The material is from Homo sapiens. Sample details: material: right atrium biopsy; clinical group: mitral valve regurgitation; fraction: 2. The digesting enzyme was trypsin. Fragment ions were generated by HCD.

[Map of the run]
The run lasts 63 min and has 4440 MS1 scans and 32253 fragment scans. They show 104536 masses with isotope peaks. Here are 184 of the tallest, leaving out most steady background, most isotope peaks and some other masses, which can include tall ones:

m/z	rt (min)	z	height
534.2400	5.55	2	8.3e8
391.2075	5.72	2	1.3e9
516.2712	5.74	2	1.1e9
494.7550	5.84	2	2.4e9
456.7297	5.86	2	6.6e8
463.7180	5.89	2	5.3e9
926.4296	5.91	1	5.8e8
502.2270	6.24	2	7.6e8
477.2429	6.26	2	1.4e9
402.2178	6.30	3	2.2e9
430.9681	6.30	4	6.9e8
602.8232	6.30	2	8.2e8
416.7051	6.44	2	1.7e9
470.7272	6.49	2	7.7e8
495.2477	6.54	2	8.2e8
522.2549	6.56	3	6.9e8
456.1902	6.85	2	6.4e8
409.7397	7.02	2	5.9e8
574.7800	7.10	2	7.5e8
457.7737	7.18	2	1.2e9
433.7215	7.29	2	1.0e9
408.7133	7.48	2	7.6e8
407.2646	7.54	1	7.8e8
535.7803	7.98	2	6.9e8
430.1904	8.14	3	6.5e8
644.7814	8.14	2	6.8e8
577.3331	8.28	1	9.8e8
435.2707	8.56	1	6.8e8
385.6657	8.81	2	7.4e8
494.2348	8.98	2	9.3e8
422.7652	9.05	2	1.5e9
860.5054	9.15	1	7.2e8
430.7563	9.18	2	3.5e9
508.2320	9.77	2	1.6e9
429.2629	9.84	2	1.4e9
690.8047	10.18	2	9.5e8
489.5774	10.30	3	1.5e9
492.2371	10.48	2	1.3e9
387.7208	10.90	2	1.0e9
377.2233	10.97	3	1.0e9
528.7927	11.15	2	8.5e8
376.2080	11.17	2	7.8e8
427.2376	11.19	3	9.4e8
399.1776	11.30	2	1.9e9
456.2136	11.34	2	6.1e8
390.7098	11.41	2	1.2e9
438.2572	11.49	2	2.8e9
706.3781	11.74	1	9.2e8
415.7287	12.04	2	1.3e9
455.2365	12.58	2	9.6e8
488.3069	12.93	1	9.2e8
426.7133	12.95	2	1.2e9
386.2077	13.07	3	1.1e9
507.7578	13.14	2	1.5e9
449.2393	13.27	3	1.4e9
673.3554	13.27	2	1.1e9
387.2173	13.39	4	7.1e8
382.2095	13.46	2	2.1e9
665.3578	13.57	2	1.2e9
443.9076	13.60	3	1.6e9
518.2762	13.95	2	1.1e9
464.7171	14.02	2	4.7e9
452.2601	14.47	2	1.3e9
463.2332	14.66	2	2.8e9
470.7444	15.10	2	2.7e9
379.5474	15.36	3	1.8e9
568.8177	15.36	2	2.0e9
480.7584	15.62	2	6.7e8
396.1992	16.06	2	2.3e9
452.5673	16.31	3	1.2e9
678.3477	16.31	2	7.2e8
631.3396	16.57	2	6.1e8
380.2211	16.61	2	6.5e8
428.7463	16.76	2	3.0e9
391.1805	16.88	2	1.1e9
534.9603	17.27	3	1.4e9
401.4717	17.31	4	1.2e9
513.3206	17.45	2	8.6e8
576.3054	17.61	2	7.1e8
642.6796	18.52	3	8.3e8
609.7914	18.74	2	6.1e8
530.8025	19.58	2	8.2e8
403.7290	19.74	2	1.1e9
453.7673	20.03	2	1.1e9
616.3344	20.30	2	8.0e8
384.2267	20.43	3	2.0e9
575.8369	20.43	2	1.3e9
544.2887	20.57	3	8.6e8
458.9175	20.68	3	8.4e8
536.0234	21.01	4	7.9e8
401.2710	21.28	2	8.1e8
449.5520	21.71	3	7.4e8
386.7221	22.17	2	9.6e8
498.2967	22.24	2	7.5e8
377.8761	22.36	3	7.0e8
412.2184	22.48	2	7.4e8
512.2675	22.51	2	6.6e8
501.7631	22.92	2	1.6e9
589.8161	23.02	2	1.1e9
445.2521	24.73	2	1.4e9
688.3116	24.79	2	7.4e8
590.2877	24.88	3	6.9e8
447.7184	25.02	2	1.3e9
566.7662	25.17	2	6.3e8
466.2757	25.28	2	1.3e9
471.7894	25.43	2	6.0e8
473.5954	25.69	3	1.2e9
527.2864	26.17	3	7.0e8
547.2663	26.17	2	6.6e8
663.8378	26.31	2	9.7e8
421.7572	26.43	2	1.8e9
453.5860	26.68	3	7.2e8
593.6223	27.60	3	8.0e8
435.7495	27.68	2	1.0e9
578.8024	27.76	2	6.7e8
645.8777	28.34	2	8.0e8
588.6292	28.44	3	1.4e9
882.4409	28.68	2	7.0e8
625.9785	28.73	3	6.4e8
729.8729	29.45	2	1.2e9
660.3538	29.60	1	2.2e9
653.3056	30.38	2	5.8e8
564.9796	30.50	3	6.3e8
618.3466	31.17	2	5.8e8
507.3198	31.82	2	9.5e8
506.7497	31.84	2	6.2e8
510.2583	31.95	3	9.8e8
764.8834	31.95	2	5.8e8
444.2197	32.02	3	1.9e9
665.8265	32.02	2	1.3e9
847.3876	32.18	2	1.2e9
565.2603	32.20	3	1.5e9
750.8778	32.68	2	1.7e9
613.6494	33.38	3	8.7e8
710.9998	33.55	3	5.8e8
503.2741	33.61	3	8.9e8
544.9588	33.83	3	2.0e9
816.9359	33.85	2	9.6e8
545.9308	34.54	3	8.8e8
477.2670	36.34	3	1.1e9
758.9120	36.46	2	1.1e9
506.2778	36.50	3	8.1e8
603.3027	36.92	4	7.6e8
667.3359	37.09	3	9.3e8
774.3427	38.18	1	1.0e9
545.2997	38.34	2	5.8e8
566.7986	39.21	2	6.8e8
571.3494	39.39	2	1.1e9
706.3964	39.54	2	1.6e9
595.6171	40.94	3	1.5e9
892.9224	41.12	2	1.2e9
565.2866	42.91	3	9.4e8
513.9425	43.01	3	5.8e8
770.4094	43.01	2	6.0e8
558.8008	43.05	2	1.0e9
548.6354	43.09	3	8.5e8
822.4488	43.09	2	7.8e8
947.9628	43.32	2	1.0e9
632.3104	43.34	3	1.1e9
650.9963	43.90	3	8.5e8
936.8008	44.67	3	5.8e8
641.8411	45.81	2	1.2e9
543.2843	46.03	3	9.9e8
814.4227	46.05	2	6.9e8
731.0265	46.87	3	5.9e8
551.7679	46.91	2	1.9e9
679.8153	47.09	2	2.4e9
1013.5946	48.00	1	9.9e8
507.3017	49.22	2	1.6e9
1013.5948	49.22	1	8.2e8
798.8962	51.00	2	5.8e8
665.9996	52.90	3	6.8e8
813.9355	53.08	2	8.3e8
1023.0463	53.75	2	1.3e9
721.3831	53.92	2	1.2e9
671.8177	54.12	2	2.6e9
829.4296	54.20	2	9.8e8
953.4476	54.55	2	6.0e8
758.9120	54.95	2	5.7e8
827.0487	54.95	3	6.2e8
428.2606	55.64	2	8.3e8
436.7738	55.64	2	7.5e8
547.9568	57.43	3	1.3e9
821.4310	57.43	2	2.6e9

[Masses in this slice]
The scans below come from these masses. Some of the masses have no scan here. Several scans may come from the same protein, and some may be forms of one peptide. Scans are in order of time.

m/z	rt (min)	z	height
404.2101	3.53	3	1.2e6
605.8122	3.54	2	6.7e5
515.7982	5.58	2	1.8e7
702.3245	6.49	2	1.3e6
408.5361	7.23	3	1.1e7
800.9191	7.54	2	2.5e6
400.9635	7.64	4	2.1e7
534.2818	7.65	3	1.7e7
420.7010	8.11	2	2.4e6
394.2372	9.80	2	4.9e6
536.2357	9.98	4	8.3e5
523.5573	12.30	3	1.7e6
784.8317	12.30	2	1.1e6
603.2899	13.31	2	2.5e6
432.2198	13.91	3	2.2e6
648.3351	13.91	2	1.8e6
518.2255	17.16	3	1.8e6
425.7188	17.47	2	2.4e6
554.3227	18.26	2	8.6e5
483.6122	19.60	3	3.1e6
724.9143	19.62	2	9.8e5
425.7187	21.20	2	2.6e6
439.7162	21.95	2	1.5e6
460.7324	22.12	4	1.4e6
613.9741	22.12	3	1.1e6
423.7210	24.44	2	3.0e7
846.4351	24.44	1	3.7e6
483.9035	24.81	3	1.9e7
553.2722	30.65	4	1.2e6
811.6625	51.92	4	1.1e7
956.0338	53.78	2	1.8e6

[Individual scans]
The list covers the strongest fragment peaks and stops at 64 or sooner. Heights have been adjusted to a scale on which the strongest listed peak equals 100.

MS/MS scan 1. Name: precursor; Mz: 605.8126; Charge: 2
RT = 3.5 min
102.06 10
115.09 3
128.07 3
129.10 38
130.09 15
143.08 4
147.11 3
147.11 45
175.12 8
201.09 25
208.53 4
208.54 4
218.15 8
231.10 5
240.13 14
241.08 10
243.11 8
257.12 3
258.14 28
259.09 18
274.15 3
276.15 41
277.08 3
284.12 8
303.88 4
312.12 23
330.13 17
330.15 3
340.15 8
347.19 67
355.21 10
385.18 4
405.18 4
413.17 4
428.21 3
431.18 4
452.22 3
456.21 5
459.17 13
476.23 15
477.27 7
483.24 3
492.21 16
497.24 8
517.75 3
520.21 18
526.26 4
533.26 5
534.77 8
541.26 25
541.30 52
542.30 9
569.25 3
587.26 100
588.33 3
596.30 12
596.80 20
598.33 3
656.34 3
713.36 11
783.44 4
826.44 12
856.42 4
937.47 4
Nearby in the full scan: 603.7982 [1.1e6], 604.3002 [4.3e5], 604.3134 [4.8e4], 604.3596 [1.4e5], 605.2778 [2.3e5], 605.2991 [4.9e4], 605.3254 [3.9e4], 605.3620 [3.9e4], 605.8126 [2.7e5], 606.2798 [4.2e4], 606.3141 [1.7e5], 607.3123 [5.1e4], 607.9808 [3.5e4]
Fragment matches: 147.11 is y1 +K | 218.15 is y2 +A | 355.21 is y3 +H | 598.33 is y5 +KD | 713.36 is y6 +D | 826.44 is y7 +L | 534.77 is y9^2 +NQ | 143.08 is b2 +AA | 257.12 is b3 +N | 385.18 is b4 +Q | 856.42 is b8 | 497.24 is b9^2 +H | 129.10 is y1-H2O | 130.09 is y1-NH3 | 452.22 is y4-H2O | 937.47 is y8-NH3 | 526.26 is y9-NH3^2 | 115.09 is a2 | 596.80 is prec-H2O^2
Call: AANQLDKDHAK (prob. 0.99)
Protein: Protein MTSS 2 (MTSS2, Q765P7)

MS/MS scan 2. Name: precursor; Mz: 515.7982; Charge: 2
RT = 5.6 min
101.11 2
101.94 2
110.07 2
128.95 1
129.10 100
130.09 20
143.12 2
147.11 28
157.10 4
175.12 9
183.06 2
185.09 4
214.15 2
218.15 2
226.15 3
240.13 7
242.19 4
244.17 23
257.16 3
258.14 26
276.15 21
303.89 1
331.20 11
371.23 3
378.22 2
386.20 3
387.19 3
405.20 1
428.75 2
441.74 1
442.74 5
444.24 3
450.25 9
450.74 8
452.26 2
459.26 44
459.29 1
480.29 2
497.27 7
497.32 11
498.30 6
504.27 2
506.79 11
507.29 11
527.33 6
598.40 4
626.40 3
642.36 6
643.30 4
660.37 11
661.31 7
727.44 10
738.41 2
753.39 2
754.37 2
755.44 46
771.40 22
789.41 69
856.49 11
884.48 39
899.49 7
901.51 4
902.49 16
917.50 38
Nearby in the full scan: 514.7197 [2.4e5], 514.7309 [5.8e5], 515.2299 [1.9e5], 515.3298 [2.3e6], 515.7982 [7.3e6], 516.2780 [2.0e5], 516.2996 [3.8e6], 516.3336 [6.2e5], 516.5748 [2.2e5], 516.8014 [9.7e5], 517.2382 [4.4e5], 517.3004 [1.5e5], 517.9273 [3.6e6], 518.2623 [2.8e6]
Fragment matches: 147.11 is y1 +K | 276.15 is y2 +E | 405.20 is y3 +E | 504.27 is y4 +V | 660.37 is y5 +R | 789.41 is y6 +E | 917.50 is y7 +K | 459.26 is y7^2 | 242.19 is b2 +IK | 371.23 is b3 +E | 527.33 is b4 +R | 626.40 is b5 +V | 755.44 is b6 +E | 378.22 is b6^2 | 884.48 is b7 +E | 442.74 is b7^2 | 129.10 is y1-H2O | 130.09 is y1-NH3 | 258.14 is y2-H2O | 387.19 is y3-H2O | 642.36 is y5-H2O | 771.40 is y6-H2O | 386.20 is y6-H2O^2 | 899.49 is y7-H2O | 450.25 is y7-H2O^2 | 450.74 is y7-NH3^2 | 738.41 is b6-NH3 | 598.40 is a5 | 727.44 is a6 | 856.49 is a7 | 506.79 is prec-H2O^2 | 507.29 is prec-NH3^2 | 101.11 is immonium K
Call: IKERVEEK (prob. 0.99)
Protein: Ubiquitin-like protein NEDD8 (NEDD8, Q15843)

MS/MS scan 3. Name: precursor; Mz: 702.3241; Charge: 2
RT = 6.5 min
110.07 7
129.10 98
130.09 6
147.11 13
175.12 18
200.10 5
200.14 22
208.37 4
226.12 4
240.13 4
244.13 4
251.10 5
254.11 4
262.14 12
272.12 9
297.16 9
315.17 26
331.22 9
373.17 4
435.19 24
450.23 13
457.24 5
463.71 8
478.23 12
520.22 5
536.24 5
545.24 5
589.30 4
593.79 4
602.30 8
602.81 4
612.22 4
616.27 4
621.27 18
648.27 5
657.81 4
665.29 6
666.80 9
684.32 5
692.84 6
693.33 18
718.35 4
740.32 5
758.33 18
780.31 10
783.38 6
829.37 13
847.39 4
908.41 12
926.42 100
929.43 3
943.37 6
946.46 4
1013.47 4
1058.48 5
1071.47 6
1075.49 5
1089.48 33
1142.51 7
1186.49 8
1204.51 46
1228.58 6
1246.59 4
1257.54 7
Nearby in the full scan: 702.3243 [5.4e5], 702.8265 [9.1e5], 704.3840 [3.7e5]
Fragment matches: 147.11 is y1 +K | 262.14 is y2 +D | 520.22 is y4 +EE | 621.27 is y5 +T | 758.33 is y6 +H | 829.37 is y7 +A | 926.42 is y8 +P | 463.71 is y8^2 | 1089.48 is y9 +Y | 545.24 is y9^2 | 1204.51 is y10 +D | 666.80 is y11^2 +K | 200.14 is b2 +AK | 315.17 is b3 +D | 478.23 is b4 +Y | 783.38 is b7 +PAH | 1013.47 is b9 +TE | 1142.51 is b10 +E | 1257.54 is b11 +D | 129.10 is y1-H2O | 130.09 is y1-NH3 | 244.13 is y2-H2O | 373.17 is y3-H2O | 740.32 is y6-H2O | 908.41 is y8-H2O | 1071.47 is y9-H2O | 536.24 is y9-H2O^2 | 1186.49 is y10-H2O | 297.16 is b3-H2O | 450.23 is a4 | 665.29 is int(PAHTEE) | 110.07 is immonium H
Call: AKDYPAHTEEDK (prob. 0.99)
Protein: Regulator of microtubule dynamics protein 1 (RMDN1, Q96DB5)
Likely interfering peptide: AQKEVEEEERR [z=2] - 175.12 is y1 | 200.10 is b2 | 331.22 is y2 | 457.24 is b4 | 589.30 is y4 | 718.35 is y5 | 847.39 is y6 | 946.46 is y7 | 1075.49 is y8 | 1228.58 is b10

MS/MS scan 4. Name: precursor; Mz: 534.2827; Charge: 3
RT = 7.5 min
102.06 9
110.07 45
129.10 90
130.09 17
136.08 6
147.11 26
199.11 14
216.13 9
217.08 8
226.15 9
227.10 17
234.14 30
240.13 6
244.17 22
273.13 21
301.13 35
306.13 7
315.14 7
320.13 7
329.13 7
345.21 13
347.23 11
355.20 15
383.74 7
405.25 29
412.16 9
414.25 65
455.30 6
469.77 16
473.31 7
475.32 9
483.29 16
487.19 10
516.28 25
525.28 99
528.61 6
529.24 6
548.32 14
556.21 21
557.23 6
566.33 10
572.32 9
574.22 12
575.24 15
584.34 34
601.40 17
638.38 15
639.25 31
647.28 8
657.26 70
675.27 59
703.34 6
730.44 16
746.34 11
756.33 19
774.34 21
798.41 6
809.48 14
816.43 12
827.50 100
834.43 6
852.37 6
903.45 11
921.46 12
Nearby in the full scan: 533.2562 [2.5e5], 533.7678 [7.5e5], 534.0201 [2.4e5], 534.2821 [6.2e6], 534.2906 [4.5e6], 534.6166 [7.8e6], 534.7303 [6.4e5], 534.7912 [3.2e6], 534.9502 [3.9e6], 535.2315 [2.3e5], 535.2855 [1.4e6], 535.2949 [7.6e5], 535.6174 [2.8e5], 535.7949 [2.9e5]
Fragment matches: 147.11 is y1 +K | 244.17 is y2 +P | 345.21 is y3 +T | 473.31 is y4 +K | 601.40 is y5 +K | 730.44 is y6 +E | 827.50 is y7 +P | 414.25 is y7^2 | 301.13 is b2 +HY | 487.19 is b4 +EG | 574.22 is b5 +S | 675.27 is b6 +T | 774.34 is b7 +V | 129.10 is y1-H2O | 130.09 is y1-NH3 | 226.15 is y2-H2O | 455.30 is y4-H2O | 809.48 is y7-H2O | 405.25 is y7-H2O^2 | 412.16 is b3-H2O | 556.21 is b5-H2O | 657.26 is b6-H2O | 329.13 is b6-H2O^2 | 756.33 is b7-H2O | 273.13 is a2 | 647.28 is a6 | 746.34 is a7 | 528.61 is prec-NH3^3 | 199.11 is int(TP) | 227.10 is int(PE) | 355.20 is int(PEK) | 483.29 is int(PEKK) | 584.34 is int(PEKKT) | 102.06 is immonium E | 110.07 is immonium H | 136.08 is immonium Y
Call: HYEGSTVPEKKTPK (prob. 0.99)
Protein: Haptoglobin (HP, P00738)

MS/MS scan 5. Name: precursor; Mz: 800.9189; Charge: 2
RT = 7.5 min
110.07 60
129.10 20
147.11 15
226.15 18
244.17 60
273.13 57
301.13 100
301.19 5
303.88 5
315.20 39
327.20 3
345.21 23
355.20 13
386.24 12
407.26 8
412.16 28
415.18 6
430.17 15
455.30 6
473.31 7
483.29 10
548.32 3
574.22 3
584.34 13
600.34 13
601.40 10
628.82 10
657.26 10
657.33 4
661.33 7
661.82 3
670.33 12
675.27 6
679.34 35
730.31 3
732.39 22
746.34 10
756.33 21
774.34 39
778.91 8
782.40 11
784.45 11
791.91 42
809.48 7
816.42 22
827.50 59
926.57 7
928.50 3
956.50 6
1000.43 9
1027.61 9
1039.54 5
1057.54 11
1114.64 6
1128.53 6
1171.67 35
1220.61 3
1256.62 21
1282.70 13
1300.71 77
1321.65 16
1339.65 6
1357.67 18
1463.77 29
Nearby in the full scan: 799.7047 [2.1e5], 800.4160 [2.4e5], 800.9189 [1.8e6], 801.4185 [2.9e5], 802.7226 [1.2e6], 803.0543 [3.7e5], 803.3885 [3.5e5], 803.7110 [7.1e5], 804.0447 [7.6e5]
The same neutral mass as scan 4, at another charge and at about the same time. The peaks in common include that scan's b6, b7, y1, y2, y3, y4, y5 and y7.
Fragment matches: 147.11 is y1 +K | 244.17 is y2 +P | 345.21 is y3 +T | 473.31 is y4 +K | 601.40 is y5 +K | 827.50 is y7 +PE | 926.57 is y8 +V | 1027.61 is y9 +T | 1114.64 is y10 +S | 1171.67 is y11 +G | 1300.71 is y12 +E | 1463.77 is y13 +Y | 732.39 is y13^2 | 301.13 is b2 +HY | 430.17 is b3 +E | 574.22 is b5 +GS | 675.27 is b6 +T | 774.34 is b7 +V | 1000.43 is b9 +PE | 1128.53 is b10 +K | 1256.62 is b11 +K | 628.82 is b11^2 | 1357.67 is b12 +T | 679.34 is b12^2 | 129.10 is y1-H2O | 226.15 is y2-H2O | 327.20 is y3-H2O | 455.30 is y4-H2O | 809.48 is y7-H2O | 1282.70 is y12-H2O | 412.16 is b3-H2O | 657.26 is b6-H2O | 756.33 is b7-H2O | 1339.65 is b12-H2O | 670.33 is b12-H2O^2 | 273.13 is a2 | 746.34 is a7 | 791.91 is prec-H2O^2 | 355.20 is int(PEK) | 386.24 is int(EKK) | 483.29 is int(PEKK) | 584.34 is int(PEKKT) | 110.07 is immonium H
Call: HYEGSTVPEKKTPK (prob. 0.99)
Protein: Haptoglobin (HP, P00738)

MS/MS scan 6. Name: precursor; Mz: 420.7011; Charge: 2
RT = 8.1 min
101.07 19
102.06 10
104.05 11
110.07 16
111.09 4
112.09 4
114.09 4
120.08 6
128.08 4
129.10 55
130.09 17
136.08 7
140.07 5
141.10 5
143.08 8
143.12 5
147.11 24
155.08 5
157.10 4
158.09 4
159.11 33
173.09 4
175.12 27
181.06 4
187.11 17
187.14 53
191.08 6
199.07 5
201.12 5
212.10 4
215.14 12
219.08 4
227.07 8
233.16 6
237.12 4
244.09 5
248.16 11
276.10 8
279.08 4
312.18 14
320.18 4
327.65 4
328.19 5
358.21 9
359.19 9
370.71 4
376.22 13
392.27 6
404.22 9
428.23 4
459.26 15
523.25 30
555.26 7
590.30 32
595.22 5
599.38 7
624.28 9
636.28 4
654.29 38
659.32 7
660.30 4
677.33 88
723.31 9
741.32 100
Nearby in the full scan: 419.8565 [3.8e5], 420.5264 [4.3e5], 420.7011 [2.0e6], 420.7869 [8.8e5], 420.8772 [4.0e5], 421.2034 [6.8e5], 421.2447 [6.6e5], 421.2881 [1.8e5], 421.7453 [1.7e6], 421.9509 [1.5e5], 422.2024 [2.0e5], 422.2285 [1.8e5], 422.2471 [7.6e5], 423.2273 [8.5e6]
Fragment matches: 147.11 is y1 +K | 248.16 is y2 +T | 376.22 is y3 +Q | 523.25 is y4 +M[+15.9949] | 654.29 is y5 +M | 327.65 is y5^2 | 741.32 is y6 +S | 187.11 is b2 +VS | 129.10 is y1-H2O | 130.09 is y1-NH3 | 358.21 is y3-H2O | 359.19 is y3-NH3 | 459.26 is y4-CH4SO | 590.30 is y5-CH4SO | 636.28 is y5-H2O | 677.33 is y6-CH4SO | 723.31 is y6-H2O | 159.11 is a2 | 101.07 is immonium Q | 104.05 is immonium M
Call: VSMM[+15.9949]QTK (prob. 0.99)
Protein: Heparin cofactor 2 (SERPIND1, P05546)

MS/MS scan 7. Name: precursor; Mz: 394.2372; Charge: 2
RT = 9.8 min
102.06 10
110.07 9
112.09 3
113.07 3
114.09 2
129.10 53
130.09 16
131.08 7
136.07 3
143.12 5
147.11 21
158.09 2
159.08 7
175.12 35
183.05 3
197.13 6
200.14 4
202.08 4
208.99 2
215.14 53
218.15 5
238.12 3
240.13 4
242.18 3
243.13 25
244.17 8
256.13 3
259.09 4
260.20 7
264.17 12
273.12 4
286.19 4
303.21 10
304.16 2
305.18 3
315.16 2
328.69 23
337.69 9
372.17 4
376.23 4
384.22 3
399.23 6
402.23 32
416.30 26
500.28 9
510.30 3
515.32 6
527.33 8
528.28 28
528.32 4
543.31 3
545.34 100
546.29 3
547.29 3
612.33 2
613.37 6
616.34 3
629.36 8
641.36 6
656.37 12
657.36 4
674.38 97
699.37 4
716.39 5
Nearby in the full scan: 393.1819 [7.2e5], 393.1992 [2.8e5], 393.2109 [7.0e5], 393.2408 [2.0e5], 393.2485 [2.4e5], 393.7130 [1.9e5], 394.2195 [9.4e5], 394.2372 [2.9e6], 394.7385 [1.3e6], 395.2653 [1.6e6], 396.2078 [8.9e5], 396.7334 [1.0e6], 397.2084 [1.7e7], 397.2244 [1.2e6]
Fragment matches: 147.11 is y1 +K | 218.15 is y2 +A | 545.34 is y5 +KAQ | 674.38 is y6 +E | 337.69 is y6^2 | 243.13 is b2 +LE | 641.36 is b6 | 129.10 is y1-H2O | 130.09 is y1-NH3 | 200.14 is y2-H2O | 399.23 is y4-H2O | 528.32 is y5-NH3 | 656.37 is y6-H2O | 657.36 is y6-NH3 | 328.69 is y6-H2O^2 | 215.14 is a2 | 613.37 is a6 | 102.06 is immonium E
Call: LEKAQAK (prob. 0.80)
Protein: Epidermal growth factor receptor kinase substrate 8-like protein 3 (EPS8L3, Q8TE67), if the peptide is right

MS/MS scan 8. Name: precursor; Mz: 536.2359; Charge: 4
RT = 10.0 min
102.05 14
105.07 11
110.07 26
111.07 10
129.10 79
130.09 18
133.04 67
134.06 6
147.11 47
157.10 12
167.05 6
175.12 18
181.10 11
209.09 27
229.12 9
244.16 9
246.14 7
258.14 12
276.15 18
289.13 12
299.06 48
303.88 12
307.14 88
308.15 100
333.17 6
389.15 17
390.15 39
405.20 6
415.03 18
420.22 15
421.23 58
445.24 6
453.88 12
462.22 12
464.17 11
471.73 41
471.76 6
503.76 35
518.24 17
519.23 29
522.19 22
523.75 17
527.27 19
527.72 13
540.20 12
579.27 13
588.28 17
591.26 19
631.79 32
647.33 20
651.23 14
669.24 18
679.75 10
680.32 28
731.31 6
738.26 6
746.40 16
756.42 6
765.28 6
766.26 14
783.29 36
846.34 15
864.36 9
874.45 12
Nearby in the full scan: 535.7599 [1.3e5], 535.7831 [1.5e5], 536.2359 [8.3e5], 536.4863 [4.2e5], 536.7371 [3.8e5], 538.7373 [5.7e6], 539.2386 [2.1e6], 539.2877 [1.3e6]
Fragment matches: 147.11 is y1 +K | 276.15 is y2 +E | 405.20 is y3 +E | 647.33 is y5 +NK | 746.40 is y6 +V | 874.45 is y8 +GA | 523.75 is y10^2 +GD | 588.28 is y11^2 +E | 631.79 is y12^2 +S | 680.32 is y13^2 +P | 453.88 is y13^3 | 540.20 is b5 | 669.24 is b6 +E | 783.29 is b7 +N | 129.10 is y1-H2O | 130.09 is y1-NH3 | 258.14 is y2-H2O | 579.27 is y11-H2O^2 | 522.19 is b5-H2O | 651.23 is b6-H2O | 765.28 is b7-H2O | 766.26 is b7-NH3 | 102.05 is a1 | 110.07 is immonium H
Call: EAHSDENPSEGDGAVNKEEK (prob. 0.99)
Protein: Rho guanine nucleotide exchange factor 12 (ARHGEF12, Q9NZN5)

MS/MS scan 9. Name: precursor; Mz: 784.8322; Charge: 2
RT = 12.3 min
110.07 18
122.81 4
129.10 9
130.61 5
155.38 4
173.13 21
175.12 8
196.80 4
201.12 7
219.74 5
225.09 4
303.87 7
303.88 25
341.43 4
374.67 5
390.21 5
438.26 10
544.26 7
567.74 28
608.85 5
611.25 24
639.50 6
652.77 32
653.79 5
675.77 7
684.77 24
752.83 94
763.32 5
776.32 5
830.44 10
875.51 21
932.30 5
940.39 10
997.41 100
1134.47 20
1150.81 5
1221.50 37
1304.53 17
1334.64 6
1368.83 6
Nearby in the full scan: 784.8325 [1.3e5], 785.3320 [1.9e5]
Fragment matches: 175.12 is y1 +R | 390.21 is y3 +NT | 940.39 is y7 | 997.41 is y8 +G | 1134.47 is y9 +H | 567.74 is y9^2 | 1221.50 is y10 +S | 611.25 is y10^2 | 684.77 is y11^2 +M[+15.9949] | 201.12 is b2 +TV | 1304.53 is y11-CH4SO | 652.77 is y11-CH4SO^2 | 675.77 is y11-H2O^2 | 173.13 is a2 | 752.83 is prec-CH4SO^2 | 776.32 is prec-NH3^2 | 110.07 is immonium H
Call: TVM[+15.9949]SHGC[+57.0215]ENFNTR (prob. 0.99)
Protein: Mitochondrial nucleoid-associated protein 1 (MTNAP1, Q9BSJ5)

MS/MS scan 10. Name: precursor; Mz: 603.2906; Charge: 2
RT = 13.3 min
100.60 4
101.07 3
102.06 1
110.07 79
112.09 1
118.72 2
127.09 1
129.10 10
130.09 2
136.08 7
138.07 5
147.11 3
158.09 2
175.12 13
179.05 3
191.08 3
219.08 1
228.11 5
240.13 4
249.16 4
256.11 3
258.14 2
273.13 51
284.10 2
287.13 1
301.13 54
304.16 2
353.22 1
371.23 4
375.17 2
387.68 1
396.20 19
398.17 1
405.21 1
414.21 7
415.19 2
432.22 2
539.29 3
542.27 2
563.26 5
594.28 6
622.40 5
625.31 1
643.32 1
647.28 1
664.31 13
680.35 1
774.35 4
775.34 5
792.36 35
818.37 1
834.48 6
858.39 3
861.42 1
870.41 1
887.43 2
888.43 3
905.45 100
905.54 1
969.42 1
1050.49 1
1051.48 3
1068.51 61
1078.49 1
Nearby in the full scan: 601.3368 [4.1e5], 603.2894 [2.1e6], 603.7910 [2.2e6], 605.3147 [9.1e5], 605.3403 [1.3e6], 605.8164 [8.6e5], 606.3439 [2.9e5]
Fragment matches: 175.12 is y1 +R | 304.16 is y2 +E | 432.22 is y3 +Q | 563.26 is y4 +M | 664.31 is y5 +T | 792.36 is y6 +Q | 905.45 is y7 +I | 1068.51 is y8 +Y | 301.13 is b2 +HY | 414.21 is b3 +I | 542.27 is b4 +Q | 643.32 is b5 +T | 774.35 is b6 +M | 387.68 is b6^2 | 158.09 is y1-NH3 | 287.13 is y2-NH3 | 415.19 is y3-NH3 | 647.28 is y5-NH3 | 775.34 is y6-NH3 | 887.43 is y7-H2O | 888.43 is y7-NH3 | 1051.48 is y8-NH3 | 396.20 is b3-H2O | 625.31 is b5-H2O | 273.13 is a2 | 594.28 is prec-H2O^2 | 405.21 is int(YIQ) | 101.07 is immonium Q | 102.06 is immonium E | 110.07 is immonium H | 112.09 is immonium R-NH3 | 136.08 is immonium Y
Call: HYIQTMQER (prob. 0.99)
Protein: Rho guanine nucleotide exchange factor 12 (ARHGEF12, Q9NZN5)

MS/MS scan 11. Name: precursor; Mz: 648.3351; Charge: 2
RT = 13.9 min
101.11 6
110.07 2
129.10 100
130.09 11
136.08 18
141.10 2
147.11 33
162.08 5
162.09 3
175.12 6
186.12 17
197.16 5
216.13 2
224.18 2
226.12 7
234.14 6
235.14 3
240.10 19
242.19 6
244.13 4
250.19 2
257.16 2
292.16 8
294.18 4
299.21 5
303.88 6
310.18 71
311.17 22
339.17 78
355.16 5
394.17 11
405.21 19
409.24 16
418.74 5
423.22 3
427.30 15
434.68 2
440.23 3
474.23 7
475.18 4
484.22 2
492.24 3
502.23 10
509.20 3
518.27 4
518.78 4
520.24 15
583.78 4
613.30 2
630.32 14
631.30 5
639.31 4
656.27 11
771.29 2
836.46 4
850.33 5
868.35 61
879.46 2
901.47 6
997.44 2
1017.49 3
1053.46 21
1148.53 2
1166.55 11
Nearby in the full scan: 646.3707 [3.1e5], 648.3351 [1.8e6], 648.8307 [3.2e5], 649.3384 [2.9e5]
Fragment matches: 147.11 is y1 +K | 234.14 is y2 +S | 394.17 is y3 +C[+57.0215] | 509.20 is y4 +D | 656.27 is y5 +F | 771.29 is y6 +D | 868.35 is y7 +P | 434.68 is y7^2 | 1053.46 is y9 +GK | 1166.55 is y10 +L | 583.78 is y10^2 | 242.19 is b2 +KL | 299.21 is b3 +G | 427.30 is b4 +K | 901.47 is b8 | 1148.53 is b10 +C[+57.0215]S | 129.10 is y1-H2O | 130.09 is y1-NH3 | 216.13 is y2-H2O | 850.33 is y7-H2O | 224.18 is b2-H2O | 101.11 is a1 | 639.31 is prec-NH3^2 | 475.18 is int(PDFD)
Call: KLGKPDFDC[+57.0215]SK as its M+1 isotope (prob. 0.90)
Protein: FAD-linked sulfhydryl oxidase ALR (GFER, P55789)

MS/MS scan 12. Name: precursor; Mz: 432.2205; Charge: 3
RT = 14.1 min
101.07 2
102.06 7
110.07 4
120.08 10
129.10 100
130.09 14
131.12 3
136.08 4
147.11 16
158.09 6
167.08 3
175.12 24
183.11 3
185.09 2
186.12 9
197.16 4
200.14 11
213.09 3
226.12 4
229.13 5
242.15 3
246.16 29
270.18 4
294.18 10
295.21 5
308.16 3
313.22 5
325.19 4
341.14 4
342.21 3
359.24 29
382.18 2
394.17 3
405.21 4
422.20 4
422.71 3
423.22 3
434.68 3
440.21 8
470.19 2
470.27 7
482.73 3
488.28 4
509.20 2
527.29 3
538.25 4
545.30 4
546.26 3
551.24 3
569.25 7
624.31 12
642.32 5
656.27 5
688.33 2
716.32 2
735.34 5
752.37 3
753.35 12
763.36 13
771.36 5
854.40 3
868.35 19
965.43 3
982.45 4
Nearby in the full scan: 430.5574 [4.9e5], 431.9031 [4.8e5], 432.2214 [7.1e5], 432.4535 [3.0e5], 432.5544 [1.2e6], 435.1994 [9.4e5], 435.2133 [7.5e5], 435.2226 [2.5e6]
Fragment matches: 147.11 is y1 +K | 394.17 is y3 +C[+57.0215]S | 509.20 is y4 +D | 656.27 is y5 +F | 868.35 is y7 +PD | 434.68 is y7^2 | 129.10 is y1-H2O | 130.09 is y1-NH3 | 120.08 is immonium F
Call: KLGKPDFDC[+57.0215]SK (prob. 0.90)
Protein: FAD-linked sulfhydryl oxidase ALR (GFER, P55789)

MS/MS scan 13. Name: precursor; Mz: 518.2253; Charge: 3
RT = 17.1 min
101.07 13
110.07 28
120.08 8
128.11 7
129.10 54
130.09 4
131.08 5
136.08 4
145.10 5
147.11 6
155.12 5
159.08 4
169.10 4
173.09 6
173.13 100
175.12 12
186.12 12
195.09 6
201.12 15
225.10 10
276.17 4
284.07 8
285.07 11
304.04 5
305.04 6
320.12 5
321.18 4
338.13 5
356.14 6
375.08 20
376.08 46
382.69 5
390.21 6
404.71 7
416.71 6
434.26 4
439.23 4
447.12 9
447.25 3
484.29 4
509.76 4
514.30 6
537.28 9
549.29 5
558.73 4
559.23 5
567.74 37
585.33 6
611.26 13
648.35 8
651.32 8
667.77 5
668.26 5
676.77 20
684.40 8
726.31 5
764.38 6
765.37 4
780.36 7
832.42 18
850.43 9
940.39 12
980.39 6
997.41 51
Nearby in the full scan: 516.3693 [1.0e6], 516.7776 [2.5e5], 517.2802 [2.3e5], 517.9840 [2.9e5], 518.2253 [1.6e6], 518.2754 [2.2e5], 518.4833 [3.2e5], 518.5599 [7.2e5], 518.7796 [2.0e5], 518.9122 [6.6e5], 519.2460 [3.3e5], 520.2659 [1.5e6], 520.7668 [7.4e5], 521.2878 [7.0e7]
Against scan 9, the neutral mass is about 16.00 Da lighter. Shared peaks include scan 9's b2, y1, y3, y7, y8, y9^2 and y10^2. Moved by the same mass, divided by the ion's charge: scan 9's y11^2 to 676.77.
Fragment matches: 175.12 is y1 +R | 276.17 is y2 +T | 390.21 is y3 +N | 537.28 is y4 +F | 651.32 is y5 +N | 780.36 is y6 +E | 940.39 is y7 +C[+57.0215] | 997.41 is y8 +G | 567.74 is y9^2 +H | 611.26 is y10^2 +S | 676.77 is y11^2 +M | 726.31 is y12^2 +V | 201.12 is b2 +TV | 980.39 is y8-NH3 | 558.73 is y9-H2O^2 | 559.23 is y9-NH3^2 | 667.77 is y11-H2O^2 | 668.26 is y11-NH3^2 | 173.13 is a2 | 195.09 is int(HG) | 225.10 is int(SH) | 338.13 is int(MSH-H2O) | 356.14 is int(MSH) | 110.07 is immonium H | 120.08 is immonium F
Call: TVMSHGC[+57.0215]ENFNTR (prob. 0.99)
Protein: Mitochondrial nucleoid-associated protein 1 (MTNAP1, Q9BSJ5)

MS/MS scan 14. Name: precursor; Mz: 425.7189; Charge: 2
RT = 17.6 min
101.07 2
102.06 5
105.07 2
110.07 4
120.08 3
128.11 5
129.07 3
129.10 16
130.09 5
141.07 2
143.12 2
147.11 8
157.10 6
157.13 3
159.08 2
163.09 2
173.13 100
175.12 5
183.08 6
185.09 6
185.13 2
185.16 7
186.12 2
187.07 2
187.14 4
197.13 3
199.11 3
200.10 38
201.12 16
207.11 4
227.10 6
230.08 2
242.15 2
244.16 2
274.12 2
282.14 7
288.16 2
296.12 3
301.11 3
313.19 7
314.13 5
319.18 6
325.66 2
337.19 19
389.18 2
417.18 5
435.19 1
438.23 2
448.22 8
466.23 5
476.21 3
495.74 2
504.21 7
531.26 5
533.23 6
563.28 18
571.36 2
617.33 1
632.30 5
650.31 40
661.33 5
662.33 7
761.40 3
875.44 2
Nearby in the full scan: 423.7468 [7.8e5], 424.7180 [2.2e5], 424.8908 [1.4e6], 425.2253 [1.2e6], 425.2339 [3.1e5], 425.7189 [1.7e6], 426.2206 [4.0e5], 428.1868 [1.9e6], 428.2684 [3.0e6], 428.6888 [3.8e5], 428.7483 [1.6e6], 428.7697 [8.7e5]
Fragment matches: 147.11 is y1 +K | 337.19 is y2 +W[+3.9949] | 466.23 is y3 +E | 563.28 is y4 +P | 282.14 is y4^2 | 650.31 is y5 +S | 325.66 is y5^2 | 201.12 is b2 +SI | 288.16 is b3 +S | 129.10 is y1-H2O | 130.09 is y1-NH3 | 319.18 is y2-H2O | 448.22 is y3-H2O | 632.30 is y5-H2O | 173.13 is a2 | 157.10 is int(SP-CO) | 185.09 is int(SP) | 199.11 is int(PE-CO) | 227.10 is int(PE) | 296.12 is int(SPE-H2O) | 314.13 is int(SPE) | 417.18 is int(PEW[+3.9949]) | 504.21 is int(SPEW[+3.9949]) | 102.06 is immonium E
Call: SISPEW[+3.9949]K (prob. 0.90)
Protein: Unconventional myosin-Ic (MYO1C, O00159)

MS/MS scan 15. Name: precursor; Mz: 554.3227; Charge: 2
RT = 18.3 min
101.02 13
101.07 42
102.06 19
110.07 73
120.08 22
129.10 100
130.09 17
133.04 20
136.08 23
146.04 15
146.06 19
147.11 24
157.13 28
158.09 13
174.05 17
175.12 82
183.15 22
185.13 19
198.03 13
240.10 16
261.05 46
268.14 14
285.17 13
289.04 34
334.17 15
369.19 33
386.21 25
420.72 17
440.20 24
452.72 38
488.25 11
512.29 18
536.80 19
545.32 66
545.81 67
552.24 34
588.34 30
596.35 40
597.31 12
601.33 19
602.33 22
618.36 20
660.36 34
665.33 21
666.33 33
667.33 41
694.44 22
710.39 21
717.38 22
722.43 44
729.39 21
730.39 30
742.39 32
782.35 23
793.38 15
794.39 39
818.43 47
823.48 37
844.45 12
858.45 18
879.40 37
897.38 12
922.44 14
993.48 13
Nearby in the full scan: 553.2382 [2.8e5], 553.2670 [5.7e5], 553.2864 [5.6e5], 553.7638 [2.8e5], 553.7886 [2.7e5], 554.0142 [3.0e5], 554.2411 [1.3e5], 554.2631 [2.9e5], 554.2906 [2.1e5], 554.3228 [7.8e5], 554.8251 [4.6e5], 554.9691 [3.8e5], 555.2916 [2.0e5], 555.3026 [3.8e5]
Fragment matches: 175.12 is y1 +R | 386.21 is y4 +PGG | 596.35 is y6 +PL | 710.39 is y7 +N | 823.48 is y8 +I | 285.17 is b2 +QR | 512.29 is b4 +IN | 722.43 is b6 +PL | 158.09 is y1-NH3 | 369.19 is y4-NH3 | 268.14 is b2-NH3 | 101.07 is a1 | 694.44 is a6 | 545.32 is prec-H2O^2 | 545.81 is prec-NH3^2
Call: QRINPLPGGR (prob. 0.99)
Protein: Cell cycle and apoptosis regulator protein 2 (CCAR2, Q8N163)

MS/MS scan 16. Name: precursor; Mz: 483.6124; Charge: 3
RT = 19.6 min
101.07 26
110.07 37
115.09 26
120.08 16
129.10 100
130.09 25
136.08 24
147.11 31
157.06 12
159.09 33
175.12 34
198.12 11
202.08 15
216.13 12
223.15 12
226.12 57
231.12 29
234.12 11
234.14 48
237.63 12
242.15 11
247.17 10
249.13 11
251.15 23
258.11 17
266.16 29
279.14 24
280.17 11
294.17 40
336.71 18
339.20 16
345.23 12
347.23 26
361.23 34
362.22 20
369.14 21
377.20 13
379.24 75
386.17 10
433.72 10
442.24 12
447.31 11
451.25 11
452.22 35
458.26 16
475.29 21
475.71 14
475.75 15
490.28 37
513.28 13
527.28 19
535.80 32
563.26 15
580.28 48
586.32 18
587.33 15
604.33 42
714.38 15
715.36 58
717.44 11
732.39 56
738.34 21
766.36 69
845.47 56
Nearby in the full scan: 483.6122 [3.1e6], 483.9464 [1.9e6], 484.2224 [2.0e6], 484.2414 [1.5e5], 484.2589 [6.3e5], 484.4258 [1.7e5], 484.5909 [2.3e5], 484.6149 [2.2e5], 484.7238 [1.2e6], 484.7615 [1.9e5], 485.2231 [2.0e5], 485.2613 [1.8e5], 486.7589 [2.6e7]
Fragment matches: 147.11 is y1 +K | 234.14 is y2 +S | 347.23 is y3 +L | 475.29 is y4 +Q | 604.33 is y5 +E | 732.39 is y6 +Q | 845.47 is y7 +L | 535.80 is y9^2 +PQ | 266.16 is b2 +KH | 379.24 is b3 +I | 717.44 is b6 +PQL | 129.10 is y1-H2O | 130.09 is y1-NH3 | 216.13 is y2-H2O | 458.26 is y4-NH3 | 586.32 is y5-H2O | 714.38 is y6-H2O | 715.36 is y6-NH3 | 527.28 is y9-NH3^2 | 249.13 is b2-NH3 | 361.23 is b3-H2O | 362.22 is b3-NH3 | 587.33 is b5-NH3 | 294.17 is b5-NH3^2 | 198.12 is int(PQ-CO) | 223.15 is int(HI-CO) | 226.12 is int(PQ) | 242.15 is int(QL) | 251.15 is int(HI) | 258.11 is int(QE) | 339.20 is int(IPQ) | 386.17 is int(QEQ) | 101.07 is immonium Q | 110.07 is immonium H
Call: KHIPQLQEQLSK (prob. 0.99)
Protein: Rho guanine nucleotide exchange factor 12 (ARHGEF12, Q9NZN5)

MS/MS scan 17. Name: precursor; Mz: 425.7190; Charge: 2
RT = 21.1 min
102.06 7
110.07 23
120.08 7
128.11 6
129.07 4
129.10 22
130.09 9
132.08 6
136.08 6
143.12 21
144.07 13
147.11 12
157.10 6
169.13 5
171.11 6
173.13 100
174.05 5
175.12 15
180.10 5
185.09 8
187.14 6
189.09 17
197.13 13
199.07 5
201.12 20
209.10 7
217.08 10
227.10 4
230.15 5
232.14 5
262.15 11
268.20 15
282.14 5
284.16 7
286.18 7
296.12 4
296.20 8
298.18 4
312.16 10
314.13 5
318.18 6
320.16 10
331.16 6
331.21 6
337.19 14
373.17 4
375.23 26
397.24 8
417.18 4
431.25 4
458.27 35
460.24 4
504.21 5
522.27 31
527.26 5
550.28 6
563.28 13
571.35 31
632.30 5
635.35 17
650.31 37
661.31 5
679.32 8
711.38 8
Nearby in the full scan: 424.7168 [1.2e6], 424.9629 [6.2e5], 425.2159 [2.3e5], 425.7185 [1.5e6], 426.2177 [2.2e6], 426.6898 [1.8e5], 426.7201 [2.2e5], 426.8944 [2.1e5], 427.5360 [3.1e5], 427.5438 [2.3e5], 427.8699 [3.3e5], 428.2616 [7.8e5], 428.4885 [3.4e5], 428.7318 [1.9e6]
The same precursor as scan 14, but 4 min later. Recurring here: that scan's b2, y1, y2, y4, y4^2 and y5.
Fragment matches: 147.11 is y1 +K | 337.19 is y2 +W[+3.9949] | 563.28 is y4 +PE | 282.14 is y4^2 | 650.31 is y5 +S | 201.12 is b2 +SI | 129.10 is y1-H2O | 130.09 is y1-NH3 | 320.16 is y2-NH3 | 632.30 is y5-H2O | 173.13 is a2 | 296.12 is int(SPE-H2O) | 298.18 is int(ISP) | 314.13 is int(SPE) | 417.18 is int(PEW[+3.9949]) | 504.21 is int(SPEW[+3.9949]) | 102.06 is immonium E
Call: SISPEW[+3.9949]K (prob. 0.90)
Protein: Unconventional myosin-Ic (MYO1C, O00159)

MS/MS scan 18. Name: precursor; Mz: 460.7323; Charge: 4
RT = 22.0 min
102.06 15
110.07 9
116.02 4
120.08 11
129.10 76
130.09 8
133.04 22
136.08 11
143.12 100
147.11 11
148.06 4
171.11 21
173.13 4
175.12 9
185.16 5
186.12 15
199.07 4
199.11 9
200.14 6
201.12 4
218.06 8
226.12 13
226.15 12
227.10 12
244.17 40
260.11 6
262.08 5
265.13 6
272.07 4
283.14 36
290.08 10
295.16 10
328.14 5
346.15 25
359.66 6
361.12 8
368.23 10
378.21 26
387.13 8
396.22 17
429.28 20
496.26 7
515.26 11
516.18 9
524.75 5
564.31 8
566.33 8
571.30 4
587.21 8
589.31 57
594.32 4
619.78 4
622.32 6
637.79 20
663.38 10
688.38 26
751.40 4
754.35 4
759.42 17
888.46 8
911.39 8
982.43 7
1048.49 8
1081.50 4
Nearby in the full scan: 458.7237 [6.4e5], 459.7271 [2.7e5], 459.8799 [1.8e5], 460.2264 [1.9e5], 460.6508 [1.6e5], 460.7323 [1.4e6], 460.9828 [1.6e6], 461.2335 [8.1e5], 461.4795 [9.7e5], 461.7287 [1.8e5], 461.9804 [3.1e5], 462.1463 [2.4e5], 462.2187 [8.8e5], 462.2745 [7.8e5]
Fragment matches: 147.11 is y1 +K | 244.17 is y2 +P | 429.28 is y4 +GK | 589.31 is y5 +C[+57.0215] | 295.16 is y5^2 | 688.38 is y6 +V | 759.42 is y7 +A | 888.46 is y8 +E | 1048.49 is y9 +C[+57.0215] | 524.75 is y9^2 | 637.79 is y11^2 +PE | 171.11 is b2 +AV | 566.33 is b6 | 663.38 is b7 +P | 1081.50 is b10 +EC[+57.0215]E | 129.10 is y1-H2O | 130.09 is y1-NH3 | 226.15 is y2-H2O | 143.12 is a2 | 200.14 is a3 | 186.12 is int(GK) | 199.11 is int(PE-CO) | 218.06 is int(C[+57.0215]G) | 226.12 is int(D[-18.0106]K) | 227.10 is int(PE) | 260.11 is int(VC[+57.0215]) | 262.08 is int(EC[+57.0215]-CO) | 272.07 is int(EC[+57.0215]-H2O) | 283.14 is int(GD[-18.0106]K) | 290.08 is int(EC[+57.0215]) | 346.15 is int(C[+57.0215]GK) | 361.12 is int(C[+57.0215]EA) | 387.13 is int(PEC[+57.0215]) | 396.22 is int(GD[-18.0106]KL) | 516.18 is int(PEC[+57.0215]E) | 587.21 is int(PEC[+57.0215]EA) | 102.06 is immonium E | 133.04 is immonium C(cam)
Call: AVGD[-18.0106]KLPEC[+57.0215]EAVC[+57.0215]GKPK (prob. 0.85)
Protein: Haptoglobin (HP, P00738) (or a close relative)

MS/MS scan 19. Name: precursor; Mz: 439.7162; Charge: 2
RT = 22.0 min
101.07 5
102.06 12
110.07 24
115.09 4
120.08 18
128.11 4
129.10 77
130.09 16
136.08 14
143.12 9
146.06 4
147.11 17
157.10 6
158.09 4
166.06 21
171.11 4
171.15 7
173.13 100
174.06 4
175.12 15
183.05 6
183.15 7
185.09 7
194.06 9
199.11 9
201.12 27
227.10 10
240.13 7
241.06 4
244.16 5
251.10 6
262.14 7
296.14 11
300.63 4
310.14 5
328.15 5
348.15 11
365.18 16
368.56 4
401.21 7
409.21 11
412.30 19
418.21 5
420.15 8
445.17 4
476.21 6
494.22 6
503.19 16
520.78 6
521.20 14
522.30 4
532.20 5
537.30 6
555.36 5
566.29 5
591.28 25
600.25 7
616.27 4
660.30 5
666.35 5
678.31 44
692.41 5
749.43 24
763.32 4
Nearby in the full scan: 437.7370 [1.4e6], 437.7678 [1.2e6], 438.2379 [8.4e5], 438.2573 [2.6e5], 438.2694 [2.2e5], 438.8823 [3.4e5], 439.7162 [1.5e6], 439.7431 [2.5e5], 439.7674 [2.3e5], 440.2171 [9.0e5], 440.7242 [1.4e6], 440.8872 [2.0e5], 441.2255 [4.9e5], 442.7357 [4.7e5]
Against scan 17, this peptide measures about 27.99 Da heavier. Shared peaks include scan 17's b2 and y1. Moved by the same mass, divided by the ion's charge: scan 17's y2 to 365.18, y4 to 591.28, y4^2 to 296.14, y5 to 678.31.
Fragment matches: 147.11 is y1 +K | 365.18 is y2 +W[+31.9898] | 494.22 is y3 +E | 591.28 is y4 +P | 296.14 is y4^2 | 678.31 is y5 +S | 201.12 is b2 +SI | 129.10 is y1-H2O | 130.09 is y1-NH3 | 348.15 is y2-NH3 | 476.21 is y3-H2O | 660.30 is y5-H2O | 173.13 is a2 | 445.17 is int(PEW[+31.9898]) | 532.20 is int(SPEW[+31.9898]) | 102.06 is immonium E
Call: SISPEW[+31.9898]K (prob. 0.90)
Protein: Unconventional myosin-Ic (MYO1C, O00159)

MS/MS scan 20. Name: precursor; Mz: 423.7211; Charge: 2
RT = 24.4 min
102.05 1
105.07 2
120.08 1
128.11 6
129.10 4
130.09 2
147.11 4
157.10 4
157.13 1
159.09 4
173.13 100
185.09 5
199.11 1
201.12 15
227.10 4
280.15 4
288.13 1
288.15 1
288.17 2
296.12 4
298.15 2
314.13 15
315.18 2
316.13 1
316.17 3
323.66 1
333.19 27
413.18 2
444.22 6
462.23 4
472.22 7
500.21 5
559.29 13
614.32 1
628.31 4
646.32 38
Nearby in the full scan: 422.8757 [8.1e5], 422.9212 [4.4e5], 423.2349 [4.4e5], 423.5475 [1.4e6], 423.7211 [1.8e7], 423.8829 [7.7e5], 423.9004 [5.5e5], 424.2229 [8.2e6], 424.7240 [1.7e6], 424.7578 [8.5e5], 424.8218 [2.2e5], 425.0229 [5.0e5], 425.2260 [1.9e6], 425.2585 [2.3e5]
Against scan 14, this peptide measures about 4.00 Da lighter. The peaks in common include scan 14's b2, b3 and y1. Moved by the same mass, divided by the ion's charge: that scan's y2 to 333.19, y3 to 462.23, y4 to 559.29, y4^2 to 280.15, y5 to 646.32.
Fragment matches: 147.11 is y1 +K | 333.19 is y2 +W | 462.23 is y3 +E | 559.29 is y4 +P | 280.15 is y4^2 | 646.32 is y5 +S | 323.66 is y5^2 | 201.12 is b2 +SI | 288.15 is b3 +S | 129.10 is y1-H2O | 130.09 is y1-NH3 | 315.18 is y2-H2O | 316.17 is y2-NH3 | 444.22 is y3-H2O | 628.31 is y5-H2O | 173.13 is a2 | 157.10 is int(SP-CO) | 185.09 is int(SP) | 199.11 is int(PE-CO) | 227.10 is int(PE) | 288.13 is int(EW-CO) | 296.12 is int(SPE-H2O) | 314.13 is int(SPE) | 316.13 is int(EW) | 413.18 is int(PEW) | 500.21 is int(SPEW) | 102.05 is immonium E | 159.09 is immonium W
Call: SISPEWK (prob. 0.99)
Protein: Unconventional myosin-Ic (MYO1C, O00159)

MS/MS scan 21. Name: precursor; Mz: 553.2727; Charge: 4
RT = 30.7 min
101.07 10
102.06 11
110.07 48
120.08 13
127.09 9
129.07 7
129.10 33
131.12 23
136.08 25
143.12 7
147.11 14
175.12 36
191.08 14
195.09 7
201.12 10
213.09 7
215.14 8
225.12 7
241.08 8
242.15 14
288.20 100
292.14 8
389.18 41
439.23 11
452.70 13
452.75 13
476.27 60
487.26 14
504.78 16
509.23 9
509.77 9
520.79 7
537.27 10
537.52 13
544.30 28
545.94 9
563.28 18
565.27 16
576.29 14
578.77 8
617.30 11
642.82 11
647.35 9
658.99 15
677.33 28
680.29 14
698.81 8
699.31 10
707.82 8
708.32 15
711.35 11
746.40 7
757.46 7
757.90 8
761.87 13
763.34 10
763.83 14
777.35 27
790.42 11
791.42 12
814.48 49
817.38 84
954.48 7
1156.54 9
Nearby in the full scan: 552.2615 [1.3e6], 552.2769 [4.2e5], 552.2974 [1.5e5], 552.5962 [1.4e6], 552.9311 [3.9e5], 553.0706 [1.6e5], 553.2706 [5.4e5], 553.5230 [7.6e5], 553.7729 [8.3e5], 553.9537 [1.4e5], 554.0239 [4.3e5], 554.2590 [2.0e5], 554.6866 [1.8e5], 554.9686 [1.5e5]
Fragment matches: 175.12 is y1 +R | 565.27 is y4 +AW[+31.9898]T | 680.29 is y5 +D | 777.35 is y6 +P | 389.18 is y6^2 | 642.82 is y10^2 | 711.35 is y11^2 +H | 761.87 is y12^2 +T | 545.94 is y13^3 +L | 191.08 is a2 | 537.27 is prec-CH4SO^4 | 101.07 is immonium Q | 102.06 is immonium E | 110.07 is immonium H | 537.52 is prec-CH4SO^4 13C
Call: M[+15.9949]AQEVLTHLKEHPDAW[+31.9898]TR (prob. 0.40)
Protein: Exportin-1 (XPO1, O14980), if the peptide is right

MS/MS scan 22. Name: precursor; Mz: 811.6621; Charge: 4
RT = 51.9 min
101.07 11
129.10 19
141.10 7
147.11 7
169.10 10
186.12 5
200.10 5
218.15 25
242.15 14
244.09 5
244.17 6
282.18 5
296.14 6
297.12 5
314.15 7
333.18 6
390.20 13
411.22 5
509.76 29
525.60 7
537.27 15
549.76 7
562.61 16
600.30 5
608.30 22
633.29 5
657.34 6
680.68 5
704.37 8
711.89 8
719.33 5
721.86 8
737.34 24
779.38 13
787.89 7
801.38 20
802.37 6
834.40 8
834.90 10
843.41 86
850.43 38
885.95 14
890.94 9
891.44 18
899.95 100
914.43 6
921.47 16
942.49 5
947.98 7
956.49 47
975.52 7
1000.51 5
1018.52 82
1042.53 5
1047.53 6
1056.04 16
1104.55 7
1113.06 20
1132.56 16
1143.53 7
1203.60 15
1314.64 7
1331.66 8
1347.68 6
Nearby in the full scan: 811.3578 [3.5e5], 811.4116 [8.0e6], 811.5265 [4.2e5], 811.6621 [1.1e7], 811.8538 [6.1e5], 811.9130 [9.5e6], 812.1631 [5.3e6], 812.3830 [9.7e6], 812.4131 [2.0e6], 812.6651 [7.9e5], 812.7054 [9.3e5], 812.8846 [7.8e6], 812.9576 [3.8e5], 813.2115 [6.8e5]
Fragment matches: no assignments
Call: no peptide assigned

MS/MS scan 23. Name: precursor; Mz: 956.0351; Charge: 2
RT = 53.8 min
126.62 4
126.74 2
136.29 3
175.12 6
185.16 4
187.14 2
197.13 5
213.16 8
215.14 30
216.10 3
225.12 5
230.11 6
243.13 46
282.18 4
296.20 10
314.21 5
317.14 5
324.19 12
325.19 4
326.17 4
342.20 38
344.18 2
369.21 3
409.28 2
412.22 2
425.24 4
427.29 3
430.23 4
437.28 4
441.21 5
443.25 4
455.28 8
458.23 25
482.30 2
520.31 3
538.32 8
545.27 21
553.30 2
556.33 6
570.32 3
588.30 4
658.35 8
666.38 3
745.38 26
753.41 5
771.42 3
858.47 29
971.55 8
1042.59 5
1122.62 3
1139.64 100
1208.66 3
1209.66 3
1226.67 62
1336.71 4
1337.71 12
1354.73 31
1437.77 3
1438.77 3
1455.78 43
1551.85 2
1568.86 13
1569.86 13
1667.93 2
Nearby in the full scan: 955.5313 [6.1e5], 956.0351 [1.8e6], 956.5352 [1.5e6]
Fragment matches: no assignments
Call: unassigned

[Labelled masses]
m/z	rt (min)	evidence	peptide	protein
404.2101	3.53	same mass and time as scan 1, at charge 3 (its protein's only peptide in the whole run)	AANQLDKDHAK	MTSS2 (rests on one peptide)
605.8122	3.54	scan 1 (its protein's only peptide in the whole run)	AANQLDKDHAK	MTSS2 (rests on one peptide)
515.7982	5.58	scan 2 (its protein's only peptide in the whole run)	IKERVEEK	NEDD8 (rests on one peptide)
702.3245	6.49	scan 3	AKDYPAHTEEDK	RMDN1
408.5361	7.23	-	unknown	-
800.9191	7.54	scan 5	HYEGSTVPEKKTPK	HP
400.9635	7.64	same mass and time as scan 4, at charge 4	HYEGSTVPEKKTPK	HP
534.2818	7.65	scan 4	HYEGSTVPEKKTPK	HP
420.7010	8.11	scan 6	VSMM[+15.9949]QTK	SERPIND1
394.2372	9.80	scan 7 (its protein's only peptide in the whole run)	LEKAQAK (uncertain)	EPS8L3, if the peptide is right (rests on one peptide)
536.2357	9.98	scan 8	EAHSDENPSEGDGAVNKEEK	ARHGEF12
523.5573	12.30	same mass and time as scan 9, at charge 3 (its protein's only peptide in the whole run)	TVM[+15.9949]SHGC[+57.0215]ENFNTR	MTNAP1 (rests on one peptide)
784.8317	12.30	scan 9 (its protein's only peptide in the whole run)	TVM[+15.9949]SHGC[+57.0215]ENFNTR	MTNAP1 (rests on one peptide)
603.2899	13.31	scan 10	HYIQTMQER	ARHGEF12
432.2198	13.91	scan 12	KLGKPDFDC[+57.0215]SK	GFER
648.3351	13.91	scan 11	KLGKPDFDC[+57.0215]SK as its M+1 isotope	GFER
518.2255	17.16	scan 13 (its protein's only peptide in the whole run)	TVMSHGC[+57.0215]ENFNTR	MTNAP1 (rests on one peptide)
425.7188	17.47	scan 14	SISPEW[+3.9949]K	MYO1C
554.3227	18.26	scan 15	QRINPLPGGR	CCAR2
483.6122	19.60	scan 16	KHIPQLQEQLSK	ARHGEF12
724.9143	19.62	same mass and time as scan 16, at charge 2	KHIPQLQEQLSK	ARHGEF12
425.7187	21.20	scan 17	SISPEW[+3.9949]K	MYO1C
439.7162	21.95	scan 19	SISPEW[+31.9898]K	MYO1C
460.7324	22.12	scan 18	AVGD[-18.0106]KLPEC[+57.0215]EAVC[+57.0215]GKPK	HP (or a close relative)
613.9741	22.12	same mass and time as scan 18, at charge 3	AVGD[-18.0106]KLPEC[+57.0215]EAVC[+57.0215]GKPK	HP (or a close relative)
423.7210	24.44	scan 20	SISPEWK	MYO1C
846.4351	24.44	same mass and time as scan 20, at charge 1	SISPEWK	MYO1C
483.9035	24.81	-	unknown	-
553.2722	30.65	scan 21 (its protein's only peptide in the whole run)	M[+15.9949]AQEVLTHLKEHPDAW[+31.9898]TR (only a guess)	XPO1, if the peptide is right (rests on one peptide)
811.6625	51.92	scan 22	unknown	-
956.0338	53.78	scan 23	unknown	-

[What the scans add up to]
- Scans 4, 5 and 18: 2 peptides of Haptoglobin (HP, P00738). These scans cover residues 137-153 and 312-325 of its 406 residues. 1 of the peptides could also come from a close relative.
- Scans 8, 10 and 16: 3 peptides of Rho guanine nucleotide exchange factor 12 (ARHGEF12, Q9NZN5). These scans cover residues 244-255, 463-471 and 1386-1405 of its 1544 residues.